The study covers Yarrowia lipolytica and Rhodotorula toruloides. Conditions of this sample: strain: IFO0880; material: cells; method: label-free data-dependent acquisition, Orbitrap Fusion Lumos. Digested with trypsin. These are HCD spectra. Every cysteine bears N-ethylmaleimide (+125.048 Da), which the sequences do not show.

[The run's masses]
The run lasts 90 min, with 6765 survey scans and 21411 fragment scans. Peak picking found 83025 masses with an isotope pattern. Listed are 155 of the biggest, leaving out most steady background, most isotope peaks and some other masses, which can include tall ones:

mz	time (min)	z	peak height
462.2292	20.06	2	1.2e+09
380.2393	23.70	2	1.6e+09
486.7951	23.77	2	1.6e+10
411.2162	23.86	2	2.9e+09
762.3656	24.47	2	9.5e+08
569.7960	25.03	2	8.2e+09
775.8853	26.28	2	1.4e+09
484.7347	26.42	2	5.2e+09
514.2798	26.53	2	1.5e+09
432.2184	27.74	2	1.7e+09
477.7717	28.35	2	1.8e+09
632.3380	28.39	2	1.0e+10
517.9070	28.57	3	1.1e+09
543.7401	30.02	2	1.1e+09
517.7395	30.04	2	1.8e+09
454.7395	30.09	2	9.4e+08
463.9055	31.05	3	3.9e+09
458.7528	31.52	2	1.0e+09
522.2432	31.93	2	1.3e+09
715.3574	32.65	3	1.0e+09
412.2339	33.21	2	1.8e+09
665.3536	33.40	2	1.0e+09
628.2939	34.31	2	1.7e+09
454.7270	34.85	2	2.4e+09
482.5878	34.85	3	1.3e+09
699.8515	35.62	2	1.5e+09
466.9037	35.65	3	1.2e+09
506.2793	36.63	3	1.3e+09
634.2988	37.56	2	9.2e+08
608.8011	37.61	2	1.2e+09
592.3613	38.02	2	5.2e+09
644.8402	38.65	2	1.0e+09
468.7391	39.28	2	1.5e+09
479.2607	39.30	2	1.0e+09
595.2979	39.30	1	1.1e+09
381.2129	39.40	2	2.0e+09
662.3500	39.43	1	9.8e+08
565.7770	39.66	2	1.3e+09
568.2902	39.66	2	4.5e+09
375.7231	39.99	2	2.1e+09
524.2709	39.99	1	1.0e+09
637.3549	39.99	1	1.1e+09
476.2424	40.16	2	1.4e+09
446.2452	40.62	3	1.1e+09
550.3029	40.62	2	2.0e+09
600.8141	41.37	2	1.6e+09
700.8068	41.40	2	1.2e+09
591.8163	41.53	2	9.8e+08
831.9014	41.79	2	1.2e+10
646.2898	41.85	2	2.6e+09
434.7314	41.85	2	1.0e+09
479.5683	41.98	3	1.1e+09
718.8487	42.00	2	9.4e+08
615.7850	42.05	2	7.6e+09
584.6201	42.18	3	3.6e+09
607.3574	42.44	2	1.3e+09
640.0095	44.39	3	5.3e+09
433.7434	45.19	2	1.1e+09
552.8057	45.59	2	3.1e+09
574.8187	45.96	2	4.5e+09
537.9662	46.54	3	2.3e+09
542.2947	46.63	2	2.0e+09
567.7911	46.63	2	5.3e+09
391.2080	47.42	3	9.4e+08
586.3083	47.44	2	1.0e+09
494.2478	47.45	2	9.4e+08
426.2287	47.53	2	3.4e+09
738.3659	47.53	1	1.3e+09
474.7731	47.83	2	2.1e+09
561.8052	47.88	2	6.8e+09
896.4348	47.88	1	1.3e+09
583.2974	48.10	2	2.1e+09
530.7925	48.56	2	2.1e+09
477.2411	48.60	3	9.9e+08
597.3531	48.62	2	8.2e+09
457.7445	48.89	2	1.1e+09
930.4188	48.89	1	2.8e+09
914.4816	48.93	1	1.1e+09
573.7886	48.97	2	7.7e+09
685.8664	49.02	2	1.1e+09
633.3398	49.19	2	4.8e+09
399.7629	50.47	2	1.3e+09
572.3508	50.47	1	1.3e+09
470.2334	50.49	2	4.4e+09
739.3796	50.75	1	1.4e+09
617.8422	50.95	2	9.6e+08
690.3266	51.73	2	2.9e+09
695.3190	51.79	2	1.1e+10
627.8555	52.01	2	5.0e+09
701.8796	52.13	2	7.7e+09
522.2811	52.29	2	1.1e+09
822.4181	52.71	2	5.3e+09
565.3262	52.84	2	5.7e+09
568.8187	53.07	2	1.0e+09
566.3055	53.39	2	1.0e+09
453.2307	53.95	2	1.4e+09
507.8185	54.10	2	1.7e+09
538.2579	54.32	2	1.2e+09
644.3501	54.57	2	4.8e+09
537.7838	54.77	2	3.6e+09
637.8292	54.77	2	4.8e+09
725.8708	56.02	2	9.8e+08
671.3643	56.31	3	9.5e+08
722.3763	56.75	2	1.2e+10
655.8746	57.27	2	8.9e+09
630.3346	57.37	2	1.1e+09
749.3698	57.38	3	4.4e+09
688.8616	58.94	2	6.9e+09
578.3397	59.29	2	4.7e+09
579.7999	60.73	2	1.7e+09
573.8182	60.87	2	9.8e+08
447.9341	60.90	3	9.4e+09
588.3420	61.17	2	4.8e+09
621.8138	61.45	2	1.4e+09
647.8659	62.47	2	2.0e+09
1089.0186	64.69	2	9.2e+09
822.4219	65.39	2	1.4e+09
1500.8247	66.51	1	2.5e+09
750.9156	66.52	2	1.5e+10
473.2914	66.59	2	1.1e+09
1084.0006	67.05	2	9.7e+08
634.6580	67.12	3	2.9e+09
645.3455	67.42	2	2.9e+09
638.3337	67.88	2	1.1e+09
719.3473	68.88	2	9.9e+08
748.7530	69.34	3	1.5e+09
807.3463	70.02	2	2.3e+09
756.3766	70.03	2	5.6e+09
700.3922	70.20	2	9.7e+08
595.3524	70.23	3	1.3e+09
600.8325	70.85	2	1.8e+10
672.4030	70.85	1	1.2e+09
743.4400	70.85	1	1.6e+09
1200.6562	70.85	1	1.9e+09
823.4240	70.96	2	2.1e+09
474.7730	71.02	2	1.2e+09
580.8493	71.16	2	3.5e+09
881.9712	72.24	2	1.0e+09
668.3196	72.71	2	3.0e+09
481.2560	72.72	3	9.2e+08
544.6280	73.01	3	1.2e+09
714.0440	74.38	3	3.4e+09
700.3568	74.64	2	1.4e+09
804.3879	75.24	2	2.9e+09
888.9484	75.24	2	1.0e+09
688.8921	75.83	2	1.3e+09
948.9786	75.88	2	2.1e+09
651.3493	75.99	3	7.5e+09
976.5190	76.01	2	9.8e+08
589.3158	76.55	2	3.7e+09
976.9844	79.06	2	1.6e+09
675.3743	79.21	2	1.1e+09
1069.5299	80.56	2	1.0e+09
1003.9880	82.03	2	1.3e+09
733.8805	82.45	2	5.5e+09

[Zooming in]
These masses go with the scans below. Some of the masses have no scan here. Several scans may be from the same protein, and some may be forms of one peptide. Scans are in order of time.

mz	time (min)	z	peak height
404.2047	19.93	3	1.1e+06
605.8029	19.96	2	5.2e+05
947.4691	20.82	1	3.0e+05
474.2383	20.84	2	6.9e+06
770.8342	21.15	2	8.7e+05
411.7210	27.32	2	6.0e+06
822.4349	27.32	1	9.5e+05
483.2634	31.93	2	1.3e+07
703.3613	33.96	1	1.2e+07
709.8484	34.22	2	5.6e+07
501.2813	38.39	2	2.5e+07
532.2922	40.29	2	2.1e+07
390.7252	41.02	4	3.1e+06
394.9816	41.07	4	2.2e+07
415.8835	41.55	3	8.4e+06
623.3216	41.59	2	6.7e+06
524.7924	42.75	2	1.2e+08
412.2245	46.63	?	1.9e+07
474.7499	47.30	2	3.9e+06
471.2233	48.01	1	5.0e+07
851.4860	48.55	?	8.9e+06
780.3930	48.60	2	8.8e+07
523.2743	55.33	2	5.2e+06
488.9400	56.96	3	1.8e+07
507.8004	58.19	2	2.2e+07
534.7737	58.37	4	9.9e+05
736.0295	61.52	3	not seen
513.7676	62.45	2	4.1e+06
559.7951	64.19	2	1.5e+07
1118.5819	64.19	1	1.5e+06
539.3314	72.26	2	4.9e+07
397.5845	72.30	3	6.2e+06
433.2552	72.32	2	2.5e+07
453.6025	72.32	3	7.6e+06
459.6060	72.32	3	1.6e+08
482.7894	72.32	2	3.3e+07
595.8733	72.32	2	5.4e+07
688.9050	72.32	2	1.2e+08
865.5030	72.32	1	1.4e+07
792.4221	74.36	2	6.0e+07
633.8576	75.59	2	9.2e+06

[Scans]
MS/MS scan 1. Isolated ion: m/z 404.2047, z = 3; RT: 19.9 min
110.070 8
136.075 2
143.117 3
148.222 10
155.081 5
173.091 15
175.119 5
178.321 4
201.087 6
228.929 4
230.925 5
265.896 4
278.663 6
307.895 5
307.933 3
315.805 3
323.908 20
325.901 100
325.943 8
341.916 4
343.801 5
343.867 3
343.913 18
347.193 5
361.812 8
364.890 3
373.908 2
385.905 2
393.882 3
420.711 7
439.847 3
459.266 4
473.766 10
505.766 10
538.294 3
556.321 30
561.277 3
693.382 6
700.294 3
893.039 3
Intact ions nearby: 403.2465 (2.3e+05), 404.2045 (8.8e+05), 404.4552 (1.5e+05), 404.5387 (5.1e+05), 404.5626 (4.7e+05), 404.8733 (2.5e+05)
Fragment annotation:
imm. H 110.070
a(2) 173.091
y(1) 175.119
b(2) 201.087
y(6)^2 278.663
y(7)^2 347.193
y(8)^2 420.711
y(5) 459.266
y(10)-CH4SO^2 473.766
y(10)^2 505.766
y(6) 556.321
y(11)-H2O^2 561.277
y(7) 693.382
Candidate sequences: {"AEGLM(ox)HPGGAVR": 0.99}
Source protein: BY PROTMAP: gi|647394793|emb|CDR36027.1| RHTO0S01e12574g1_1 [Rhodosporidium toruloides] (FGENESH: predicted gene_2.345, A0A0K3C9X5)

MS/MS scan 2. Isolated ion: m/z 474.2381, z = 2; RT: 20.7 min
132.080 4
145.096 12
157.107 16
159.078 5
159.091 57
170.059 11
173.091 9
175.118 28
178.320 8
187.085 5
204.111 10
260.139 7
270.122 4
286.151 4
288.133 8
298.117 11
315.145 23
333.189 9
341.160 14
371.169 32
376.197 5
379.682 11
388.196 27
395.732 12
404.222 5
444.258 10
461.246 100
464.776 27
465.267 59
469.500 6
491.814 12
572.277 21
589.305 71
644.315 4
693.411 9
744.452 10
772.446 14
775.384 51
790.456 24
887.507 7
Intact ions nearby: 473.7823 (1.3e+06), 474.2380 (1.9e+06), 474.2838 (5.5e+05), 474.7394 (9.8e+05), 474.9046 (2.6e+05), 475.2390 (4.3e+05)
Fragment annotation:
a(2) 145.096
y(1)-H2O 157.107
internal GT 159.078
imm. W 159.091
b(2) 173.091
y(1) 175.118
internal TW-CO 260.139
internal TW-H2O 270.122
y(6)-H2O^2 286.151
internal TW 288.133
internal WQ 315.145
y(3) 333.189
b(3)-H2O 341.160
y(7)-NH3^2 379.682
y(7)^2 388.196
y(4) 404.222
y(5) 461.246
y(6)-NH3 572.277
y(6) 589.305
y(7) 775.384
Candidate sequences: {"ATWQGAGTR": 0.98}
Source protein: BY PROTMAP: gi|647394793|emb|CDR36027.1| RHTO0S01e12574g1_1 [Rhodosporidium toruloides] (FGENESH: predicted gene_2.345, A0A0K3C9X5)

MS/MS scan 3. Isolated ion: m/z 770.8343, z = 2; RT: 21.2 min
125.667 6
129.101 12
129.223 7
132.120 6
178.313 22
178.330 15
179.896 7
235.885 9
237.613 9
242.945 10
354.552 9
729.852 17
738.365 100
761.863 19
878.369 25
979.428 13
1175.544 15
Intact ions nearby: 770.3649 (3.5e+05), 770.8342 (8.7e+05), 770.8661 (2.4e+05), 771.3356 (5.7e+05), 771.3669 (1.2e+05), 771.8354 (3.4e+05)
Fragment annotation:
y(7)-NH3 738.365
Candidate sequences: {"KCSNCGESGHLR": 0.60}
Source protein: CCHC-type domain-containing protein (B0I71DRAFT_133378, A0A1H6Q1X0, Yarrowia lipolytica), if the peptide is right

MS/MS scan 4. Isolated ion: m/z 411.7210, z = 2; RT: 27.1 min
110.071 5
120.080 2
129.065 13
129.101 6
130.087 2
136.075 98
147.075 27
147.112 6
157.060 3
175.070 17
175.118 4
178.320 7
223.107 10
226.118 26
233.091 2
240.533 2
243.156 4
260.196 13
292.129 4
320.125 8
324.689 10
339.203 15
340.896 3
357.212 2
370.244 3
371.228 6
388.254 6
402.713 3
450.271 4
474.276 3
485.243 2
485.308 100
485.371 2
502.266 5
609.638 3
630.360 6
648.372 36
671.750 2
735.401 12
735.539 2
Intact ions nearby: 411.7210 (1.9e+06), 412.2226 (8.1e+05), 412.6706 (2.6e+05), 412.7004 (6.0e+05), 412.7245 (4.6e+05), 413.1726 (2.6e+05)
Fragment annotation:
y(1)-H2O 129.101
y(1)-NH3 130.087
imm. Y 136.075
a(2) 147.075
y(1) 147.112
b(2)-H2O 157.060
b(2) 175.070
internal PQ 226.118
y(4)^2 243.156
y(2) 260.196
b(3)-H2O 320.125
y(5)^2 324.689
internal PQI 339.203
y(3)-H2O 370.244
y(3)-NH3 371.228
y(3) 388.254
precursor-H2O^2 402.713
y(4) 485.308
internal YPQI 502.266
y(5) 648.372
y(6) 735.401
Candidate sequences: {"SSYPQIK": 0.99}
Source protein: RHTO0S01e07294g1_1 (FGENESH: predicted gene_10.40, A0A061AF79)

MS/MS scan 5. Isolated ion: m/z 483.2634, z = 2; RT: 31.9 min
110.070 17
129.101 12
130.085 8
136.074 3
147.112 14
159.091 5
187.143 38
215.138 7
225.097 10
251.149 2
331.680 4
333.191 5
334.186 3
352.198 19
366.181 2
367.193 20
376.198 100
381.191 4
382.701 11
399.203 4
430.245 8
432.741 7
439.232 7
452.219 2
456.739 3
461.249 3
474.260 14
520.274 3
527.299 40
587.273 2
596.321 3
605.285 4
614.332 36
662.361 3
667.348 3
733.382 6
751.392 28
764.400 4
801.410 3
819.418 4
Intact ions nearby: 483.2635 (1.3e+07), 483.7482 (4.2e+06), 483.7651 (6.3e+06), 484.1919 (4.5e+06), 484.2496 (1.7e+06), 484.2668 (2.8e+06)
Fragment annotation:
imm. H 110.070
y(1)-H2O 129.101
y(1)-NH3 130.085
y(1) 147.112
imm. W 159.091
a(2) 187.143
b(2) 215.138
internal HS 225.097
internal LH 251.149
y(2) 333.191
b(3)-H2O 334.186
b(3) 352.198
y(6)-H2O^2 367.193
y(6)^2 376.198
internal PPW 381.191
y(3) 430.245
y(7)^2 432.741
b(4) 439.232
precursor-H2O^2 474.260
y(4) 527.299
y(5)-H2O 596.321
y(5) 614.332
y(6)-H2O 733.382
y(6) 751.392
b(7)-H2O 801.410
b(7) 819.418
Candidate sequences: {"TLHSPPWK": 0.99}
Source protein: SET domain-containing protein (AAT19DRAFT_13616, A0A2T0AC28)

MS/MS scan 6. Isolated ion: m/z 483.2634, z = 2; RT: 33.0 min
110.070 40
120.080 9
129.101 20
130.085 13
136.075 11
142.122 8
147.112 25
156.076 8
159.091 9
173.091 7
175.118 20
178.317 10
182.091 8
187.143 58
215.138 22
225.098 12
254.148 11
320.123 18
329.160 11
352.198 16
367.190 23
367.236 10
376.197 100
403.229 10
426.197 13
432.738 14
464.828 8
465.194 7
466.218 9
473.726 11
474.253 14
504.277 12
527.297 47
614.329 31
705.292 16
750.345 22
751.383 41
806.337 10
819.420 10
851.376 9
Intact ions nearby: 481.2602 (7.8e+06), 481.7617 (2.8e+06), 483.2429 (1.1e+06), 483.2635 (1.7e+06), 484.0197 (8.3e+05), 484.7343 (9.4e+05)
The same precursor as scan 5. Shared peaks include that scan's b(3), b(7), y(1), y(4), y(5), y(6), y(6)^2 and y(7)^2.
Fragment annotation:
imm. H 110.070
y(1)-H2O 129.101
y(1)-NH3 130.085
y(1) 147.112
imm. W 159.091
a(2) 187.143
b(2) 215.138
internal HS 225.098
b(3) 352.198
y(6)-H2O^2 367.190
y(6)^2 376.197
y(7)^2 432.738
precursor-H2O^2 474.253
y(4) 527.297
y(5) 614.329
y(6) 751.383
b(7) 819.420
Candidate sequences: {"TLHSPPWK": 0.95}
Source protein: SET domain-containing protein (AAT19DRAFT_13616, A0A2T0AC28)

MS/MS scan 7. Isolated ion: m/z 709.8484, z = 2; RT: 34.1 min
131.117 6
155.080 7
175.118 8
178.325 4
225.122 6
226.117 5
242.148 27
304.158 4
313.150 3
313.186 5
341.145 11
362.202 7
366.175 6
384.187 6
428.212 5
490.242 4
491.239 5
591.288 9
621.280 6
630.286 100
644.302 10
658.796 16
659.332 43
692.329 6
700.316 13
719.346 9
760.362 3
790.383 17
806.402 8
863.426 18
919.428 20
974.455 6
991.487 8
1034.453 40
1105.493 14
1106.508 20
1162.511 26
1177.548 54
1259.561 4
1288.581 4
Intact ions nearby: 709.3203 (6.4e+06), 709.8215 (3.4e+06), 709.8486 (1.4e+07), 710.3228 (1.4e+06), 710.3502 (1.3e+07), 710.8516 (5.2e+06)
Fragment annotation:
b(2)-NH3 225.122
b(2) 242.148
b(3) 313.186
y(3) 362.202
b(4) 428.212
y(4) 491.239
y(12)-H2O^2 644.302
y(6) 659.332
b(7) 760.362
y(7) 806.402
y(8) 863.426
y(9)-NH3 974.455
y(9) 991.487
y(10) 1106.508
y(11) 1177.548
y(12)-NH3 1288.581
Candidate sequences: {"IQADQGFPAESQK": 0.99}
Source protein: UV excision repair protein RAD23 (FGENESH: predicted gene_2.59, A0A0K3C5Q2)
Likely co-fragmented peptide: TGPGADEAQTWER [z=2] - y(1) 175.118, y(2) 304.158, b(4) 313.150, b(5) 384.187, y(3) 490.242, y(4) 591.288, y(5) 719.346, y(6) 790.383, y(7) 919.428, y(8) 1034.453, y(9) 1105.493, y(10) 1162.511, y(11) 1259.561

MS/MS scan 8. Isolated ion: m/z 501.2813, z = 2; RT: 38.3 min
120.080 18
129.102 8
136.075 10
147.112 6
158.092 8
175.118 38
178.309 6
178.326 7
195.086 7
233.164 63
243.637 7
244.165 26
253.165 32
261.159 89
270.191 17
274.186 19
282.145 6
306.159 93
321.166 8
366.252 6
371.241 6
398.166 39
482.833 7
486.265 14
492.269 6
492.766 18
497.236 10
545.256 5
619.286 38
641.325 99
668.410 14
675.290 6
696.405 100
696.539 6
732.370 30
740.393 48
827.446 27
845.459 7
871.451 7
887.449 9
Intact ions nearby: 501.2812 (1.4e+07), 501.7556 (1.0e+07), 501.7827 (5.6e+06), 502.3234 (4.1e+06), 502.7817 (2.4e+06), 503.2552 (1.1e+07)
Fragment annotation:
y(1)-NH3 158.092
y(1) 175.118
b(2)-NH3 253.165
b(2) 270.191
y(2) 306.159
b(3)-NH3 366.252
precursor-H2O^2 492.269
precursor-NH3^2 492.766
y(5) 619.286
a(6) 668.410
b(6) 696.405
y(6) 732.370
b(7) 827.446
y(7)-NH3 871.451
Candidate sequences: {"LRLPSEMR": 0.65}
Source protein: BY PROTMAP: gi|647394793|emb|CDR36027.1| RHTO0S01e12574g1_1 [Rhodosporidium toruloides] (FGENESH: predicted gene_2.345, A0A0K3C9X5), if the peptide is right

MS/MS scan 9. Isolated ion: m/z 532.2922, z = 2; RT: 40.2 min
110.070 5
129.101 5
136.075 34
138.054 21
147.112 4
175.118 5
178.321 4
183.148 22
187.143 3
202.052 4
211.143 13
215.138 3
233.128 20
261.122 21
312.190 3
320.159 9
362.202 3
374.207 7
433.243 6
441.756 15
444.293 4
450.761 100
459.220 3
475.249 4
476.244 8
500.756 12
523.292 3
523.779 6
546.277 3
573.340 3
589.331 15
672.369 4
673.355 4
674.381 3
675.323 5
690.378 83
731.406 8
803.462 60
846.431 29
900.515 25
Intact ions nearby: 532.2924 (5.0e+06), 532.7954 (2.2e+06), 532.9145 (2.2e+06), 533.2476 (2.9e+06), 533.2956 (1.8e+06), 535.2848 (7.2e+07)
Fragment annotation:
y(1)-H2O 129.101
imm. Y 136.075
y(1) 147.112
internal PI-CO 183.148
internal IT-CO 187.143
internal PI 211.143
internal IT 215.138
a(2) 233.128
b(2) 261.122
internal PIT 312.190
y(3) 362.202
b(3) 374.207
y(8)-H2O^2 441.756
y(8)^2 450.761
y(4)-NH3 459.220
b(4) 475.249
y(4) 476.244
precursor-H2O^2 523.292
precursor-NH3^2 523.779
y(5) 589.331
y(6)-H2O 672.369
y(6)-NH3 673.355
y(6) 690.378
y(7) 803.462
y(8) 900.515
Candidate sequences: {"YPITLNNTK": 0.99}
Source protein: BY PROTMAP: gi|472586460|gb|EMS23988.1| ubiquitin-conjugating enzyme E2 Q [Rhodosporidium toruloides NP11] gi|647397451|emb|CDR40455.1| RHTO0S05e03730g1_1 [Rhodosporidium toruloides] (FGENESH: predicted gene_6.390, A0A0K3CGA7)

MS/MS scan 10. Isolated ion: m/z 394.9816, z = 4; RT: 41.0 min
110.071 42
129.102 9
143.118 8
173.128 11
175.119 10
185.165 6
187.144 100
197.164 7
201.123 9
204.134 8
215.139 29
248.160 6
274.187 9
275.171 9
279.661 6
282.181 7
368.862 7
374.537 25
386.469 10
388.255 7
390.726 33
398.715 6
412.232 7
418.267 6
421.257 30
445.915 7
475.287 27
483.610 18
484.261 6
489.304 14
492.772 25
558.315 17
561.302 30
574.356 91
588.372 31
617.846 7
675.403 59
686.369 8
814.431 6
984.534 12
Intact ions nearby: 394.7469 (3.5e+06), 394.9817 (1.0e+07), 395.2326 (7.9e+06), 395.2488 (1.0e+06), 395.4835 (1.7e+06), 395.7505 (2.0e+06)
Fragment annotation:
imm. H 110.071
y(1) 175.119
y(2) 274.187
y(4)^2 279.661
y(9)^3 374.537
precursor-NH3^4 390.726
y(10)^3 412.232
y(3) 421.257
y(11)^3 445.915
y(12)^3 483.610
y(8)-NH3^2 484.261
y(8)^2 492.772
y(4) 558.315
y(9)^2 561.302
y(10)^2 617.846
y(5) 686.369
y(6) 814.431
y(8) 984.534
Candidate sequences: {"KLTLHGLQQHFVR": 0.99}
Source protein: ATP-dependent RNA helicase SUB2 (RHTO0S_05e02608g, A0A061B046)

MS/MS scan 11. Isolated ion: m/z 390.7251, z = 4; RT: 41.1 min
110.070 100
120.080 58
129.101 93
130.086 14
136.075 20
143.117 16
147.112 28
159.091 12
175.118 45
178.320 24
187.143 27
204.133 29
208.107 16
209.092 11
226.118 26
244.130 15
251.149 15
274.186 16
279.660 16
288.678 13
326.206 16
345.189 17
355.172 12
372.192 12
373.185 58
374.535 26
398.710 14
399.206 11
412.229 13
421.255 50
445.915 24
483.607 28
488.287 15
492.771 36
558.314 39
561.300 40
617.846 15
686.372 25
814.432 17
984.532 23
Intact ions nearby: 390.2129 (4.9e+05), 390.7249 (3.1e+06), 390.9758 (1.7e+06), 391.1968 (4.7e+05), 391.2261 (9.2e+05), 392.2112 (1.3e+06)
Fragment annotation: none made
Candidate sequences: unknown

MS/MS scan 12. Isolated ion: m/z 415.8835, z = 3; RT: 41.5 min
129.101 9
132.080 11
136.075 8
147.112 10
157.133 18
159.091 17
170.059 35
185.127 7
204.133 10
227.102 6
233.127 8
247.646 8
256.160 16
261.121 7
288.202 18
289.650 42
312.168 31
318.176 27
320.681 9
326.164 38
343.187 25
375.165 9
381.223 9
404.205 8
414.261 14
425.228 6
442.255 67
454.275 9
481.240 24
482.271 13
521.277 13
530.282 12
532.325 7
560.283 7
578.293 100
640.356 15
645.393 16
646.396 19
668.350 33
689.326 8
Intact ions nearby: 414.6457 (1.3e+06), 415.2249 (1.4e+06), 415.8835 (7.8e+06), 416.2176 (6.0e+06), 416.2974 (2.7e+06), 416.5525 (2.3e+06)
Fragment annotation:
y(1)-H2O 129.101
imm. Y 136.075
y(1) 147.112
imm. W 159.091
y(2) 204.133
internal PE 227.102
internal PY-CO 233.127
internal PY 261.121
y(5)^2 289.650
y(3) 318.176
b(2)-NH3 326.164
b(2) 343.187
internal PYN 375.165
a(3) 414.261
b(3)-NH3 425.228
b(3) 442.255
y(4) 481.240
internal RVPE 482.271
y(9)-H2O^2 521.277
y(9)^2 530.282
y(5) 578.293
a(5) 640.356
b(5) 668.350
y(6)-H2O 689.326
Candidate sequences: {"WRVPEPYNGK": 0.99}
Source protein: Putative ribosomal protein L6 (FGENESH: predicted gene_13.170, A0A0K3CLE7)

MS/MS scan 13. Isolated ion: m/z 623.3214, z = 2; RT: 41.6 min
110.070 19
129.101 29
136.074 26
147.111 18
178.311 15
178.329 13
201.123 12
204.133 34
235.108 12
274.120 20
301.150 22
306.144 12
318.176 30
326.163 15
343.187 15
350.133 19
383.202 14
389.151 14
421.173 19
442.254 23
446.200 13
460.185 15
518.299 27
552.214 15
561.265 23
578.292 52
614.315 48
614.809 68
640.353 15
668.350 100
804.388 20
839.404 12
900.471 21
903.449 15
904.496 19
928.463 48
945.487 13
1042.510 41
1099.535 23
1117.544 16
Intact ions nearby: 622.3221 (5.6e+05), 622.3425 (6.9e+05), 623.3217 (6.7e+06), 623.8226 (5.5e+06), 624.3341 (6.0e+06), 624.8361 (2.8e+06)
Same neutral mass as scan 12, in a different charge state and at about the same time. Shared peaks include scan 12's b(2), b(3), b(5), y(1), y(2), y(3) and y(5).
Fragment annotation:
y(1)-H2O 129.101
imm. Y 136.074
y(1) 147.111
y(2) 204.133
y(3)-NH3 301.150
y(3) 318.176
b(2)-NH3 326.163
b(2) 343.187
b(6)^2 383.202
b(3) 442.254
y(5)-NH3 561.265
y(5) 578.292
precursor-H2O^2 614.315
precursor-NH3^2 614.809
a(5) 640.353
b(5) 668.350
y(7) 804.388
a(7) 900.471
y(8) 903.449
b(7) 928.463
b(8) 1042.510
b(9) 1099.535
Candidate sequences: {"WRVPEPYNGK": 0.99}
Source protein: Putative ribosomal protein L6 (FGENESH: predicted gene_13.170, A0A0K3CLE7)

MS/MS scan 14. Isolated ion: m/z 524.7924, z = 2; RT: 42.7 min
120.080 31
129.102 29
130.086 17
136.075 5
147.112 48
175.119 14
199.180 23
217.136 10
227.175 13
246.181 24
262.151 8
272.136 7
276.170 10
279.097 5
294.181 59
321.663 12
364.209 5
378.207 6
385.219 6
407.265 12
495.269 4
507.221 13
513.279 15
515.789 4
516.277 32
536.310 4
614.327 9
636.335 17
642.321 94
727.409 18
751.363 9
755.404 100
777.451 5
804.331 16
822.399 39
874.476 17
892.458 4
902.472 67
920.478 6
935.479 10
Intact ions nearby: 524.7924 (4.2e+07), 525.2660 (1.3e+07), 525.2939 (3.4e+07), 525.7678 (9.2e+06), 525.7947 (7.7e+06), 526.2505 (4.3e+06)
Fragment annotation:
imm. F 120.080
y(1)-H2O 129.102
y(1)-NH3 130.086
y(1) 147.112
b(2) 272.136
y(2)-H2O 276.170
y(2) 294.181
b(5)^2 321.663
b(6)^2 378.207
b(3) 385.219
y(3) 407.265
b(4)-H2O 495.269
b(4) 513.279
precursor-H2O^2 515.789
precursor-NH3^2 516.277
y(4) 536.310
a(5) 614.327
b(5) 642.321
a(6) 727.409
b(6) 755.404
y(6) 777.451
a(7) 874.476
b(7) 902.472
Candidate sequences: {"RDIQEIFK": 0.99}
Source protein: ATP-dependent RNA helicase SUB2 (RHTO0S_05e02608g, A0A061B046)

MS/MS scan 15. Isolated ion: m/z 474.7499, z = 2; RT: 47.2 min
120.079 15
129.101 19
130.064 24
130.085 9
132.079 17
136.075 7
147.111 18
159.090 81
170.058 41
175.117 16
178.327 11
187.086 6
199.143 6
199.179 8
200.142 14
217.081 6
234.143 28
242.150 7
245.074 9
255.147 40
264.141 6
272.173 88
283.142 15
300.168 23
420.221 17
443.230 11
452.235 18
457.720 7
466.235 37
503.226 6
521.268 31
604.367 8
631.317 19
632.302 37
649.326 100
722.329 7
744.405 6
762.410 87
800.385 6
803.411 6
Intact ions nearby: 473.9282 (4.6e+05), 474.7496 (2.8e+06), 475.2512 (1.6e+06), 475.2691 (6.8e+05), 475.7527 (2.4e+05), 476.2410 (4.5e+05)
Fragment annotation:
y(1)-H2O 129.101
y(1)-NH3 130.085
y(1) 147.111
imm. W 159.090
y(2) 234.143
internal LQ 242.150
a(2) 272.173
b(2) 300.168
y(3) 420.221
precursor-NH3^2 466.235
y(4) 521.268
y(5)-H2O 631.317
y(5)-NH3 632.302
y(5) 649.326
y(6)-H2O 744.405
y(6) 762.410
Candidate sequences: {"WLQTWSK": 0.99}
Source protein: RING-type E3 ubiquitin transferase (PEX10, A0A191UP95)

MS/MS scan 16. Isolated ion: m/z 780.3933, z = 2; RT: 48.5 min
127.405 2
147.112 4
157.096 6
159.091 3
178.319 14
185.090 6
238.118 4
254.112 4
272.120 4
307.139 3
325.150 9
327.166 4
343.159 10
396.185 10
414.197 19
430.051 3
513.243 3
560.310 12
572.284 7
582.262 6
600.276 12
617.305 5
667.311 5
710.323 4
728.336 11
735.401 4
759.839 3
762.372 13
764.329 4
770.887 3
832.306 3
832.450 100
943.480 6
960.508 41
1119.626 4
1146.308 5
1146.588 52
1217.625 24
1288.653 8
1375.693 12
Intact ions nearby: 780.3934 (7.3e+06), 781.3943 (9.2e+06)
Fragment annotation:
a(2) 157.096
imm. W 159.091
b(2) 185.090
b(3)-H2O 254.112
b(3) 272.120
b(4)-H2O 325.150
internal QPT 327.166
b(4) 343.159
b(5)-H2O 396.185
b(5) 414.197
internal WQPT 513.243
a(6) 572.284
b(6)-H2O 582.262
b(6) 600.276
b(7)-H2O 710.323
b(7) 728.336
y(7) 735.401
y(8) 832.450
y(9)-NH3 943.480
y(9) 960.508
y(10) 1146.588
y(11) 1217.625
y(12) 1288.653
y(13) 1375.693
Candidate sequences: {"SPSAAWQPTTLSSAR": 0.99}
Source protein: FGENESH: predicted gene_9.268 protein (FGENESH: predicted gene_9.268, A0A0K3CPE4)

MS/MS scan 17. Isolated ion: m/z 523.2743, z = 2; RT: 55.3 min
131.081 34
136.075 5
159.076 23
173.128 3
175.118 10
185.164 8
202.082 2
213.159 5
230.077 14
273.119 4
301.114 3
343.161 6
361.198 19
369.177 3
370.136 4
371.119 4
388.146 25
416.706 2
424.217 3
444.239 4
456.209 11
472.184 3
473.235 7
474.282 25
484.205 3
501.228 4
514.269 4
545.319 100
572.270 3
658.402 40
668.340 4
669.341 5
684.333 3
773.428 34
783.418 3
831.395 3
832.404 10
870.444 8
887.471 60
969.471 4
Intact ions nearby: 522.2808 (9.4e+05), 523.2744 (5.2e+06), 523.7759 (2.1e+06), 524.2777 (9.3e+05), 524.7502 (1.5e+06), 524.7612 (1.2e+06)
Fragment annotation:
a(2) 131.081
b(2) 159.076
y(1) 175.118
internal ND-CO 202.082
internal ND 230.077
b(3) 273.119
internal AND 301.114
internal NDL 343.161
y(2) 361.198
b(4)-H2O 370.136
b(4)-NH3 371.119
b(4) 388.146
y(7)^2 444.239
a(5) 473.235
y(3) 474.282
b(5)-NH3 484.205
b(5) 501.228
precursor-H2O^2 514.269
y(4) 545.319
b(6) 572.270
y(5) 658.402
y(6) 773.428
y(7)-NH3 870.444
y(7) 887.471
Candidate sequences: {"SANDLALWR": 0.50, "SANDIALWR": 0.50}
The sequence fits with Ile and with Leu.
Source protein: Uncharacterized protein (Rt10032_c07g3285, A0A511KFW9)

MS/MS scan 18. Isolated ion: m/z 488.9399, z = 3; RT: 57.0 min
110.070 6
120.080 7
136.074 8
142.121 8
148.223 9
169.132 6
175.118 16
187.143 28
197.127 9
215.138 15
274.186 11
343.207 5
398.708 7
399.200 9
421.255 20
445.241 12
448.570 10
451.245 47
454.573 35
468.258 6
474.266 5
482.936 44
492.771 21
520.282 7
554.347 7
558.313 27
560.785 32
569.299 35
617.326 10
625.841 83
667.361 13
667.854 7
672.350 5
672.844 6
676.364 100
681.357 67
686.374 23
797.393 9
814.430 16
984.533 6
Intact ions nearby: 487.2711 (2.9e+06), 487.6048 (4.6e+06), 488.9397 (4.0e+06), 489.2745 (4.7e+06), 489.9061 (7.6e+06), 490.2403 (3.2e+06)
Compared with scan 10, this peptide measures about 112.10 Da lighter. Shared peaks include that scan's y(1), y(2), y(3), y(4), y(5), y(6), y(8) and y(8)^2.
Fragment annotation:
imm. H 110.070
imm. F 120.080
y(1) 175.118
a(2) 187.143
b(2)-H2O 197.127
b(2) 215.138
y(2) 274.186
y(3) 421.255
b(8)-H2O^2 445.241
y(11)^3 451.245
precursor-H2O^3 482.936
y(8)^2 492.771
b(5)-H2O 520.282
y(4) 558.313
y(9)-NH3^2 560.785
y(9)^2 569.299
y(10)-NH3^2 617.326
y(10)^2 625.841
y(11)-H2O^2 667.361
y(11)-NH3^2 667.854
y(11)^2 676.364
y(5) 686.374
y(6) 814.430
y(8) 984.533
Candidate sequences: {"LTLH(ox)GLQQHFVR": 0.90}
Source protein: ATP-dependent RNA helicase SUB2 (RHTO0S_05e02608g, A0A061B046)

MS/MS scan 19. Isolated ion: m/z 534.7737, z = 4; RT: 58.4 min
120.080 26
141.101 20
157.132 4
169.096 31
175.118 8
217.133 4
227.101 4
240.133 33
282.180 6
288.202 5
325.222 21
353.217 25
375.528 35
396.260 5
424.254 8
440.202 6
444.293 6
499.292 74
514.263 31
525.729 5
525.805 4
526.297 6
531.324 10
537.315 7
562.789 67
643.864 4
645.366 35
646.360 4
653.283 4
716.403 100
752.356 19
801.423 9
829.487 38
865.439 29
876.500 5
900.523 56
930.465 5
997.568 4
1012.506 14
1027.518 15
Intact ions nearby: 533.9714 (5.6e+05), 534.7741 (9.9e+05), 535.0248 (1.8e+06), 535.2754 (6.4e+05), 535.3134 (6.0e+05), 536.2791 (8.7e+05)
Fragment annotation: none made
Candidate sequences: not identified

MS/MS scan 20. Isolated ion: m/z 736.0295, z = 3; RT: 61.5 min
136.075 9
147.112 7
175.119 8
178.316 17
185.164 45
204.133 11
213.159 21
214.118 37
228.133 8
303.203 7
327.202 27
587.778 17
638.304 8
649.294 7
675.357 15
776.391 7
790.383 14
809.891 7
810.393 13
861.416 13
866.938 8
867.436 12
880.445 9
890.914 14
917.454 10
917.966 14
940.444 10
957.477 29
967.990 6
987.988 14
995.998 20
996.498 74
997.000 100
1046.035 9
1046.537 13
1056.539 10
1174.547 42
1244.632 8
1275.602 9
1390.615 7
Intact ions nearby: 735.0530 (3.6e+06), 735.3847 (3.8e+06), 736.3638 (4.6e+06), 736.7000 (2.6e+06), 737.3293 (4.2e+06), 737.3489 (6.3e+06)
Fragment annotation:
imm. Y 136.075
y(1) 175.119
internal IV-CO 185.164
internal IV 213.159
b(2) 214.118
internal NI 228.133
b(3) 327.202
y(10)^2 587.778
y(11)^2 638.304
y(5) 675.357
y(6) 790.383
y(7) 861.416
y(15)^2 890.914
y(16)^2 940.444
y(17)-H2O^2 987.988
y(17)^2 997.000
y(10) 1174.547
y(11) 1275.602
y(12) 1390.615
Candidate sequences: {"VNIVINYDTPTDADSYLHR": 0.99}
Source protein: ATP-dependent RNA helicase SUB2 (RHTO0S_05e02608g, A0A061B046)

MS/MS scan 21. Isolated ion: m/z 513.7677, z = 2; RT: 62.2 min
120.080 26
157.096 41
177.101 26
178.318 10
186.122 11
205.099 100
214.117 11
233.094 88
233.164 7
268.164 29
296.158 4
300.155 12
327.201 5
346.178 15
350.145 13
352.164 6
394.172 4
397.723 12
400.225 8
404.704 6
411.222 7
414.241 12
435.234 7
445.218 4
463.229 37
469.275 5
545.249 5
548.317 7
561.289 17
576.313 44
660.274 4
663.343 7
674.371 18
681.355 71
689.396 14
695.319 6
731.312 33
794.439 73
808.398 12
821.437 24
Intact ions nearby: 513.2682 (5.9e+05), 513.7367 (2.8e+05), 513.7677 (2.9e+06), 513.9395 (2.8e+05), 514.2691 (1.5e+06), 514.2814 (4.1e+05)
Fragment annotation:
a(2) 205.099
b(2) 233.094
b(3) 346.178
internal PDH 350.145
y(7)^2 397.723
b(7)^2 404.704
internal LPDH 463.229
y(4) 469.275
internal PDHIL 576.313
y(6)-H2O 663.343
y(6) 681.355
b(6) 695.319
y(7) 794.439
b(7) 808.398
Candidate sequences: {"TMLPDHILS": 0.98}
Source protein: Histone-fold-containing protein (AAT19DRAFT_14947, A0A2T0A9A7)

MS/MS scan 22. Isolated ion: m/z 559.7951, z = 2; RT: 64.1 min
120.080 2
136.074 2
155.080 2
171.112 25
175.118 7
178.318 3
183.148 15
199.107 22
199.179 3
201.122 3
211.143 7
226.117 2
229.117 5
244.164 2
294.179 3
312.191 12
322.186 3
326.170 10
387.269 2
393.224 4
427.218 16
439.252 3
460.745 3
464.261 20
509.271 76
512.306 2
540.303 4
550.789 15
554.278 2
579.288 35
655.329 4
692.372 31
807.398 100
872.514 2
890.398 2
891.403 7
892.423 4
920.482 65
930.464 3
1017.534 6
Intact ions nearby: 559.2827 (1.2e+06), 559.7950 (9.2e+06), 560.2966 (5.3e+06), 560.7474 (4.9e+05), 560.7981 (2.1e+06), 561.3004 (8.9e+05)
Fragment annotation:
imm. F 120.080
a(2) 171.112
y(1) 175.118
internal PI-CO 183.148
b(2) 199.107
internal ID-CO 201.122
internal PI 211.143
internal ID 229.117
b(3)-H2O 294.179
b(3) 312.191
y(2) 322.186
internal PID 326.170
y(3) 393.224
b(4) 427.218
internal PIDI 439.252
y(8)^2 460.745
y(4) 464.261
y(9)^2 509.271
a(5) 512.306
b(5) 540.303
precursor-H2O^2 550.789
internal PIDID 554.278
y(5) 579.288
b(6) 655.329
y(6) 692.372
y(7) 807.398
y(8) 920.482
y(9) 1017.534
Candidate sequences: {"TPIDIDAAFR": 0.99}
Source protein: Proteophosphoglycan 5 (AAT19DRAFT_10335, A0A2T0A0E3)

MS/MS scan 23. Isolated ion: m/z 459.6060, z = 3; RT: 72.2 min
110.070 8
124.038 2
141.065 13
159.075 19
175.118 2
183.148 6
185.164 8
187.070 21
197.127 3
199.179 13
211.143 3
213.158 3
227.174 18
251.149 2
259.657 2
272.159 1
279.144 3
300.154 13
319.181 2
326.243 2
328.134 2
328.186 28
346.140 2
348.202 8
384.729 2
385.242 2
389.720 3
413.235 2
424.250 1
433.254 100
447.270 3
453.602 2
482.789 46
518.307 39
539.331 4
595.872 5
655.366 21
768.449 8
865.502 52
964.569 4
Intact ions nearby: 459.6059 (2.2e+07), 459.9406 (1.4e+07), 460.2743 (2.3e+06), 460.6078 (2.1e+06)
Fragment annotation:
imm. H 110.070
a(2) 159.075
y(1) 175.118
internal PI-CO 183.148
internal LV-CO 185.164
b(2) 187.070
internal VP 197.127
internal LL-CO 199.179
internal PI 211.143
internal LV 213.158
internal LL 227.174
internal IH 251.149
y(4)^2 259.657
a(3) 272.159
b(3) 300.154
internal LLV 326.243
y(5)^2 328.186
internal PIH 348.202
y(6)^2 384.729
a(4) 385.242
b(4) 413.235
y(7)^2 433.254
internal VPIH 447.270
precursor-H2O^3 453.602
y(8)^2 482.789
y(4) 518.307
y(9)^2 539.331
y(10)^2 595.872
y(5) 655.366
y(6) 768.449
y(7) 865.502
y(8) 964.569
Candidate sequences: {"GELLVPIHPFVR": 0.99}
Source protein: Putative ribosomal protein L6 (FGENESH: predicted gene_13.170, A0A0K3CLE7)

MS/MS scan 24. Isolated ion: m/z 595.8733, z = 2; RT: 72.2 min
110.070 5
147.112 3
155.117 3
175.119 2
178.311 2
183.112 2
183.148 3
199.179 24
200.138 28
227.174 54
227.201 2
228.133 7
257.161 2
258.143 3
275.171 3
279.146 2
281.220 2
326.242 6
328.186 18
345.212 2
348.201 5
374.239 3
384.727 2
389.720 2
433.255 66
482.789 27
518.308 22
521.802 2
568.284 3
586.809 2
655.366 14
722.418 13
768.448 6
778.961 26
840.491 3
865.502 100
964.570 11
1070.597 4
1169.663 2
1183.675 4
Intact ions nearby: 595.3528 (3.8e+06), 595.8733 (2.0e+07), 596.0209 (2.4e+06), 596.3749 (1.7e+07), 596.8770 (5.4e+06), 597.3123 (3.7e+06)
Against scan 23, this peptide measures about 186.06 Da lighter. The two peak together, so the shorter may have broken off the longer in the ion source. Recurring here: scan 23's y(5), y(5)^2, y(6), y(6)^2, y(7), y(7)^2, y(8) and y(8)^2. Shifted by that mass: scan 23's b(4) to 227.174 (b(2) here).
Fragment annotation:
imm. H 110.070
y(1) 175.119
a(2) 199.179
b(2) 227.174
y(2)-NH3 257.161
b(3) 326.242
y(5)^2 328.186
internal PIH 348.201
y(6)^2 384.727
y(7)^2 433.255
y(8)^2 482.789
y(4) 518.308
y(5) 655.366
y(6) 768.448
y(7) 865.502
y(8) 964.570
Candidate sequences: {"LLVPIHPFVR": 0.99}
Source protein: Putative ribosomal protein L6 (FGENESH: predicted gene_13.170, A0A0K3CLE7)

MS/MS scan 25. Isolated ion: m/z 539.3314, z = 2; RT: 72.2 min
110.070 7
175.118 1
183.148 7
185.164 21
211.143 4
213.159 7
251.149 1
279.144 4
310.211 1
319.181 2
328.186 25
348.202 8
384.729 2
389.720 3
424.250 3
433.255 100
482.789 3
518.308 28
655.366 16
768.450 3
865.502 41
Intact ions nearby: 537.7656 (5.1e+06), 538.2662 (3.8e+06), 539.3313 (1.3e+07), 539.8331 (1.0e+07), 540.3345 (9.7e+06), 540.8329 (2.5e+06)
Compared with scan 24, the neutral mass is about 113.08 Da lighter. Shared peaks include that scan's y(4), y(5), y(5)^2, y(6), y(6)^2, y(7), y(7)^2 and y(8)^2. Moved by the same mass: that scan's b(3) to 213.159 (b(2) here).
Fragment annotation:
imm. H 110.070
y(1) 175.118
internal PI-CO 183.148
a(2) 185.164
internal PI 211.143
b(2) 213.159
internal IH 251.149
b(3) 310.211
y(5)^2 328.186
internal PIH 348.202
y(6)^2 384.729
y(7)^2 433.255
y(8)^2 482.789
y(4) 518.308
y(5) 655.366
y(6) 768.450
y(7) 865.502
Candidate sequences: {"LVPIHPFVR": 0.99}
Source protein: Putative ribosomal protein L6 (FGENESH: predicted gene_13.170, A0A0K3CLE7)

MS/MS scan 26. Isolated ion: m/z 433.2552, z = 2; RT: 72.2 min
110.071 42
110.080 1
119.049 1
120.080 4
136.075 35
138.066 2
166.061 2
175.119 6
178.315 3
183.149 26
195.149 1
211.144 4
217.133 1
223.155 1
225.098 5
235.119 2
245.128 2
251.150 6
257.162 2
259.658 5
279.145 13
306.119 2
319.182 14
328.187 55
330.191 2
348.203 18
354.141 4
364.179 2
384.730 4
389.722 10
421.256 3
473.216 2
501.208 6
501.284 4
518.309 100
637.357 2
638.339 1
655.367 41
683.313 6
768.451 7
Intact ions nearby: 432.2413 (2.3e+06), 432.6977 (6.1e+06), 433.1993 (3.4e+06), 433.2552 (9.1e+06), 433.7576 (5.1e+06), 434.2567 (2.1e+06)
Relative to scan 25, this peptide measures about 212.15 Da lighter. The peaks in common include that scan's y(1), y(4), y(5), y(5)^2, y(6) and y(6)^2.
Fragment annotation:
imm. H 110.071
imm. F 120.080
y(1) 175.119
a(2) 183.149
b(2) 211.144
internal PF-CO 217.133
internal IH-CO 223.155
internal HP 235.119
internal PF 245.128
internal IH 251.150
y(2)-NH3 257.162
y(4)^2 259.658
y(5)^2 328.187
b(3)-H2O 330.191
b(3) 348.203
y(6)^2 384.730
y(3) 421.256
y(4)-NH3 501.284
y(4) 518.309
y(5)-NH3 638.339
y(5) 655.367
y(6) 768.451
Candidate sequences: {"PIHPFVR": 0.98}
Source protein: Putative ribosomal protein L6 (FGENESH: predicted gene_13.170, A0A0K3CLE7)

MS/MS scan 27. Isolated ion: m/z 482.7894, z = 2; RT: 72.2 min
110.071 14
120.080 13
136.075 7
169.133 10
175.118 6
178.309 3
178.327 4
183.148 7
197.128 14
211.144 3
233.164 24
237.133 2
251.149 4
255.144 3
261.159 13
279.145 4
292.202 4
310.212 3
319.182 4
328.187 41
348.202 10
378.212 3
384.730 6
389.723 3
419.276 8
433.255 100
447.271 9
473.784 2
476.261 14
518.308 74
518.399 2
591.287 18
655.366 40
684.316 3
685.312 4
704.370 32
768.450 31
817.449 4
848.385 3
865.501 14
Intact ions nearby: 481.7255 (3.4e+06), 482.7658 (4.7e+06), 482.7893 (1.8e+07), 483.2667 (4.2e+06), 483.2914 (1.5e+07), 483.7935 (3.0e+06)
Relative to scan 26, the neutral mass is about 99.07 Da heavier. The two peak together, so the shorter may have broken off the longer in the ion source. The peaks in common include that scan's y(1), y(4), y(5), y(5)^2, y(6) and y(6)^2. Shifted by that mass: scan 26's b(2) to 310.212 (b(3) here), b(3) to 447.271 (b(4) here).
Fragment annotation:
imm. H 110.071
imm. F 120.080
a(2) 169.133
y(1) 175.118
internal PI-CO 183.148
b(2) 197.128
internal PI 211.144
internal IH 251.149
b(3)-H2O 292.202
b(3) 310.212
y(5)^2 328.187
internal PIH 348.202
y(6)^2 384.730
a(4) 419.276
y(7)^2 433.255
b(4) 447.271
precursor-H2O^2 473.784
y(4) 518.308
y(5) 655.366
y(6) 768.450
y(7) 865.501
Candidate sequences: {"VPIHPFVR": 0.99}
Source protein: Putative ribosomal protein L6 (FGENESH: predicted gene_13.170, A0A0K3CLE7)

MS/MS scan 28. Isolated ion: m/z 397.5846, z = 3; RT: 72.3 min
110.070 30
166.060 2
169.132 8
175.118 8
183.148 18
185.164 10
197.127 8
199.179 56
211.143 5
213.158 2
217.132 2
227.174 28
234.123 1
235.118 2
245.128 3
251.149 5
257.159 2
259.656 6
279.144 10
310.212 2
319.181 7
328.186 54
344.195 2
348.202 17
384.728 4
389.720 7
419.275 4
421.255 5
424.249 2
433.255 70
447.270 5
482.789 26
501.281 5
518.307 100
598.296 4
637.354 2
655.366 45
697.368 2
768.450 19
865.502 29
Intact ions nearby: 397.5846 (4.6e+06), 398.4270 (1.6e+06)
Same neutral mass as scan 24, at another charge and at about the same time. Recurring here: scan 24's y(4), y(5), y(5)^2, y(6), y(6)^2, y(7), y(7)^2 and y(8)^2.
Fragment annotation:
imm. H 110.070
internal VP-CO 169.132
y(1) 175.118
internal PI-CO 183.148
internal LV-CO 185.164
internal VP 197.127
a(2) 199.179
internal PI 211.143
internal LV 213.158
internal PF-CO 217.132
b(2) 227.174
internal HP 235.118
internal PF 245.128
internal IH 251.149
y(2)-NH3 257.159
y(4)^2 259.656
internal LVP 310.212
y(5)^2 328.186
internal PFV 344.195
internal PIH 348.202
y(6)^2 384.728
y(3) 421.255
y(7)^2 433.255
internal VPIH 447.270
y(8)^2 482.789
y(4)-NH3 501.281
y(4) 518.307
y(5) 655.366
y(6) 768.450
y(7) 865.502
Candidate sequences: {"LLVPIHPFVR": 0.99}
Source protein: Putative ribosomal protein L6 (FGENESH: predicted gene_13.170, A0A0K3CLE7)

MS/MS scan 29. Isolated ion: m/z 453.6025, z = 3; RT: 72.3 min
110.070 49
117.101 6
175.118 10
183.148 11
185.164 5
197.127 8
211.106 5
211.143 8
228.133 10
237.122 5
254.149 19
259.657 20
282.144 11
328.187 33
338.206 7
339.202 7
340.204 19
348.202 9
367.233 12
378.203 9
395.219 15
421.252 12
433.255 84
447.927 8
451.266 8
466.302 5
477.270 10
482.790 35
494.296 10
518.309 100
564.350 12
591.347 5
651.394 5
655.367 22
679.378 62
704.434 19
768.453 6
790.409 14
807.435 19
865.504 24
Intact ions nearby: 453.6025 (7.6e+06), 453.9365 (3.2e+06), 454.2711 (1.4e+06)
Against scan 23, this peptide measures about 18.01 Da lighter. Recurring here: scan 23's y(4), y(4)^2, y(5), y(5)^2, y(6), y(7), y(7)^2 and y(8)^2. Shifted by that mass: that scan's b(3) to 282.144.
Fragment annotation:
imm. H 110.070
y(1) 175.118
internal PI-CO 183.148
internal VP 197.127
internal PI 211.143
a(3) 254.149
y(4)^2 259.657
b(3) 282.144
y(5)^2 328.187
internal E(-h2o)LL 338.206
internal PIH 348.202
y(3) 421.252
y(7)^2 433.255
precursor-NH3^3 447.927
a(5) 466.302
y(8)^2 482.790
b(5) 494.296
y(4) 518.309
b(6) 591.347
y(11)^2 651.394
y(5) 655.367
b(7) 704.434
y(6) 768.453
y(7) 865.504
Candidate sequences: {"GE(-h2o)LLVPIHPFVR": 0.85}
Source protein: Putative ribosomal protein L6 (FGENESH: predicted gene_13.170, A0A0K3CLE7)

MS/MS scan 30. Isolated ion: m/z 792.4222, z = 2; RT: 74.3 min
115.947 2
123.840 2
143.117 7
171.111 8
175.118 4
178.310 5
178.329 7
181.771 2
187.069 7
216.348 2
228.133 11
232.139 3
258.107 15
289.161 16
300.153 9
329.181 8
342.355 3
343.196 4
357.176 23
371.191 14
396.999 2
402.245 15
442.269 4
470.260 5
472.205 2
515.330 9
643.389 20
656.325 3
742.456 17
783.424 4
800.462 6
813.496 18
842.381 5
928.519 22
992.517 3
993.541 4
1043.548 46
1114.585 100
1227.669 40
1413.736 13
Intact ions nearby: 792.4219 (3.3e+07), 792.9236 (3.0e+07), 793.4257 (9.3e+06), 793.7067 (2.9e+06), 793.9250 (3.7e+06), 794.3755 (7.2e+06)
Fragment annotation:
a(2) 143.117
b(2) 171.111
y(1) 175.118
internal GE 187.069
b(3) 228.133
y(2) 232.139
internal AGE 258.107
y(3) 289.161
internal GEI 300.153
a(4) 329.181
b(4) 357.176
internal AGEI 371.191
y(4) 402.245
b(5) 470.260
y(5) 515.330
y(6) 643.389
b(7) 656.325
y(7) 742.456
precursor-H2O^2 783.424
y(8) 813.496
b(9) 842.381
y(9) 928.519
y(10) 1043.548
y(11) 1114.585
y(12) 1227.669
y(14) 1413.736
Candidate sequences: {"VAGEIADDAVQILGGR": 0.99}
Source protein: RHTO0S03e08218g1_1 (RHTO0S_03e08218g, A0A061AL51)

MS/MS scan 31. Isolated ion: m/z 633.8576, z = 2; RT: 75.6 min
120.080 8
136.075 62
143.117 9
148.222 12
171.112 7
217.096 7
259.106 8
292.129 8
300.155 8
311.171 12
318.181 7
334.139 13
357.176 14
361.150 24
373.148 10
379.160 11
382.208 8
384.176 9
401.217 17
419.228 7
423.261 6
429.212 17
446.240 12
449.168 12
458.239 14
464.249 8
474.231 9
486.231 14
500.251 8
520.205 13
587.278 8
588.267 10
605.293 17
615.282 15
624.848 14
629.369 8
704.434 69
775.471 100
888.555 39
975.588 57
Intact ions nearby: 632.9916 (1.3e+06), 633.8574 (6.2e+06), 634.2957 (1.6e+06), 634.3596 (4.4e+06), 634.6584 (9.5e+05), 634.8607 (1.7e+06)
Fragment annotation:
imm. Y 136.075
b(3) 292.129
b(4)-H2O 361.150
b(4) 379.160
y(3) 423.261
b(5)-H2O 474.231
precursor-H2O^2 624.848
y(6) 704.434
y(7) 775.471
y(8) 888.555
y(9) 975.588
Candidate sequences: {"AGYSIAPLAYLK": 0.90}
Source protein: a variant or close relative of FGENESH: predicted gene_9.268 protein (FGENESH: predicted gene_9.268, A0A0K3CPE4)

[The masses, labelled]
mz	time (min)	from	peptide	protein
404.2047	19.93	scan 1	AEGLM(ox)HPGGAVR	BY PROTMAP: gi|647394793|emb|CDR36027.1| RHTO0S01e12574g1_1 [Rhodosporidium toruloides] (A0A0K3C9X5)
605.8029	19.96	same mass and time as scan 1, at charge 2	AEGLM(ox)HPGGAVR	BY PROTMAP: gi|647394793|emb|CDR36027.1| RHTO0S01e12574g1_1 [Rhodosporidium toruloides] (A0A0K3C9X5)
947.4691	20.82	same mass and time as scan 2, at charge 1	ATWQGAGTR	BY PROTMAP: gi|647394793|emb|CDR36027.1| RHTO0S01e12574g1_1 [Rhodosporidium toruloides] (A0A0K3C9X5)
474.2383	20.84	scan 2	ATWQGAGTR	BY PROTMAP: gi|647394793|emb|CDR36027.1| RHTO0S01e12574g1_1 [Rhodosporidium toruloides] (A0A0K3C9X5)
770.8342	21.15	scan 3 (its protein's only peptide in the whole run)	KCSNCGESGHLR (uncertain)	CCHC-type domain-containing protein (A0A1H6Q1X0), if the peptide is right (rests on one peptide)
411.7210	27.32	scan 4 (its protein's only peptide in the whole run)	SSYPQIK	RHTO0S01e07294g1_1 (A0A061AF79) (rests on one peptide)
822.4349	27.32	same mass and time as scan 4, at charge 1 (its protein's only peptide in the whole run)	SSYPQIK	RHTO0S01e07294g1_1 (A0A061AF79) (rests on one peptide)
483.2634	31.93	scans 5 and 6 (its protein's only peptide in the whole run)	TLHSPPWK	SET domain-containing protein (A0A2T0AC28) (rests on one peptide)
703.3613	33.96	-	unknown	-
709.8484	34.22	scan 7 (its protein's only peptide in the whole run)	IQADQGFPAESQK	UV excision repair protein RAD23 (A0A0K3C5Q2) (rests on one peptide)
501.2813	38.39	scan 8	LRLPSEMR (uncertain)	BY PROTMAP: gi|647394793|emb|CDR36027.1| RHTO0S01e12574g1_1 [Rhodosporidium toruloides] (A0A0K3C9X5), if the peptide is right
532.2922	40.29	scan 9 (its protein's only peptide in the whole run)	YPITLNNTK	BY PROTMAP: gi|472586460|gb|EMS23988.1| ubiquitin-conjugating enzyme E2 Q [Rhodosporidium toruloides NP11] gi|647397451|emb|CDR40455.1| RHTO0S05e03730g1_1 [Rhodosporidium toruloides] (A0A0K3CGA7) (rests on one peptide)
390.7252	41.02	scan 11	unknown	-
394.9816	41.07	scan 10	KLTLHGLQQHFVR	ATP-dependent RNA helicase SUB2 (A0A061B046)
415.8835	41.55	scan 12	WRVPEPYNGK	Putative ribosomal protein L6 (A0A0K3CLE7)
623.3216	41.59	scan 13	WRVPEPYNGK	Putative ribosomal protein L6 (A0A0K3CLE7)
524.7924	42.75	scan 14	RDIQEIFK	ATP-dependent RNA helicase SUB2 (A0A061B046)
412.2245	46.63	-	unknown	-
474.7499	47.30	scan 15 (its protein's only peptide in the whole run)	WLQTWSK	PEX10 (rests on one peptide)
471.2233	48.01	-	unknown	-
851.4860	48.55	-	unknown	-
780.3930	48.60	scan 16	SPSAAWQPTTLSSAR	FGENESH: predicted gene_9.268 protein (A0A0K3CPE4)
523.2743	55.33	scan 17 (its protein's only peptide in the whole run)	SANDLALWR (I or L uncertain)	Uncharacterized protein (A0A511KFW9) (rests on one peptide)
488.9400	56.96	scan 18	LTLH(ox)GLQQHFVR	ATP-dependent RNA helicase SUB2 (A0A061B046)
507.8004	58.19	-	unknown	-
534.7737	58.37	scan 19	unknown	-
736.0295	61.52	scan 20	VNIVINYDTPTDADSYLHR	ATP-dependent RNA helicase SUB2 (A0A061B046)
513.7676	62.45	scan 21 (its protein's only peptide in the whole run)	TMLPDHILS	Histone-fold-containing protein (A0A2T0A9A7) (rests on one peptide)
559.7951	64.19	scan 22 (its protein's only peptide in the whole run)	TPIDIDAAFR	Proteophosphoglycan 5 (A0A2T0A0E3) (rests on one peptide)
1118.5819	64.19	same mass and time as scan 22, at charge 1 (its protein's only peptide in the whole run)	TPIDIDAAFR	Proteophosphoglycan 5 (A0A2T0A0E3) (rests on one peptide)
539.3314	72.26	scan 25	LVPIHPFVR	Putative ribosomal protein L6 (A0A0K3CLE7)
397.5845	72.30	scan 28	LLVPIHPFVR	Putative ribosomal protein L6 (A0A0K3CLE7)
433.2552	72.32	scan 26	PIHPFVR	Putative ribosomal protein L6 (A0A0K3CLE7)
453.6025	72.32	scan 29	GE(-h2o)LLVPIHPFVR	Putative ribosomal protein L6 (A0A0K3CLE7)
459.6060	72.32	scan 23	GELLVPIHPFVR	Putative ribosomal protein L6 (A0A0K3CLE7)
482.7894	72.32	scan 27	VPIHPFVR	Putative ribosomal protein L6 (A0A0K3CLE7)
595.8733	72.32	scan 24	LLVPIHPFVR	Putative ribosomal protein L6 (A0A0K3CLE7)
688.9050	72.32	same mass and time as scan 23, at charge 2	GELLVPIHPFVR	Putative ribosomal protein L6 (A0A0K3CLE7)
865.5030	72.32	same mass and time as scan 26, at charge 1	PIHPFVR	Putative ribosomal protein L6 (A0A0K3CLE7)
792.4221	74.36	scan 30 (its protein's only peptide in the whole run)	VAGEIADDAVQILGGR	RHTO0S03e08218g1_1 (A0A061AL51) (rests on one peptide)
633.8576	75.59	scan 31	AGYSIAPLAYLK	a variant or close relative of FGENESH: predicted gene_9.268 protein (A0A0K3CPE4)

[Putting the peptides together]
- Scans 1 and 2: 2 peptides of BY PROTMAP: gi|647394793|emb|CDR36027.1| RHTO0S01e12574g1_1 [Rhodosporidium toruloides] (FGENESH: predicted gene_2.345, A0A0K3C9X5). These scans cover residues 413-421 and 1264-1275 of its 1321 residues. Scan 8 may belong here too.
- Scans 10, 14, 18 and 20: 4 peptides of ATP-dependent RNA helicase SUB2 (RHTO0S_05e02608g, A0A061B046). These scans cover residues 224-231, 271-283 and 371-389 of its 441 residues.
- Scans 12, 13, 23, 24, 25, 26, 27, 28 and 29: 6 peptides of Putative ribosomal protein L6 (FGENESH: predicted gene_13.170, A0A0K3CLE7). These scans cover residues 78-89 and 222-231 of its 248 residues.
- Scans 16 and 31: 2 peptides of FGENESH: predicted gene_9.268 protein (FGENESH: predicted gene_9.268, A0A0K3CPE4) or of its close relatives.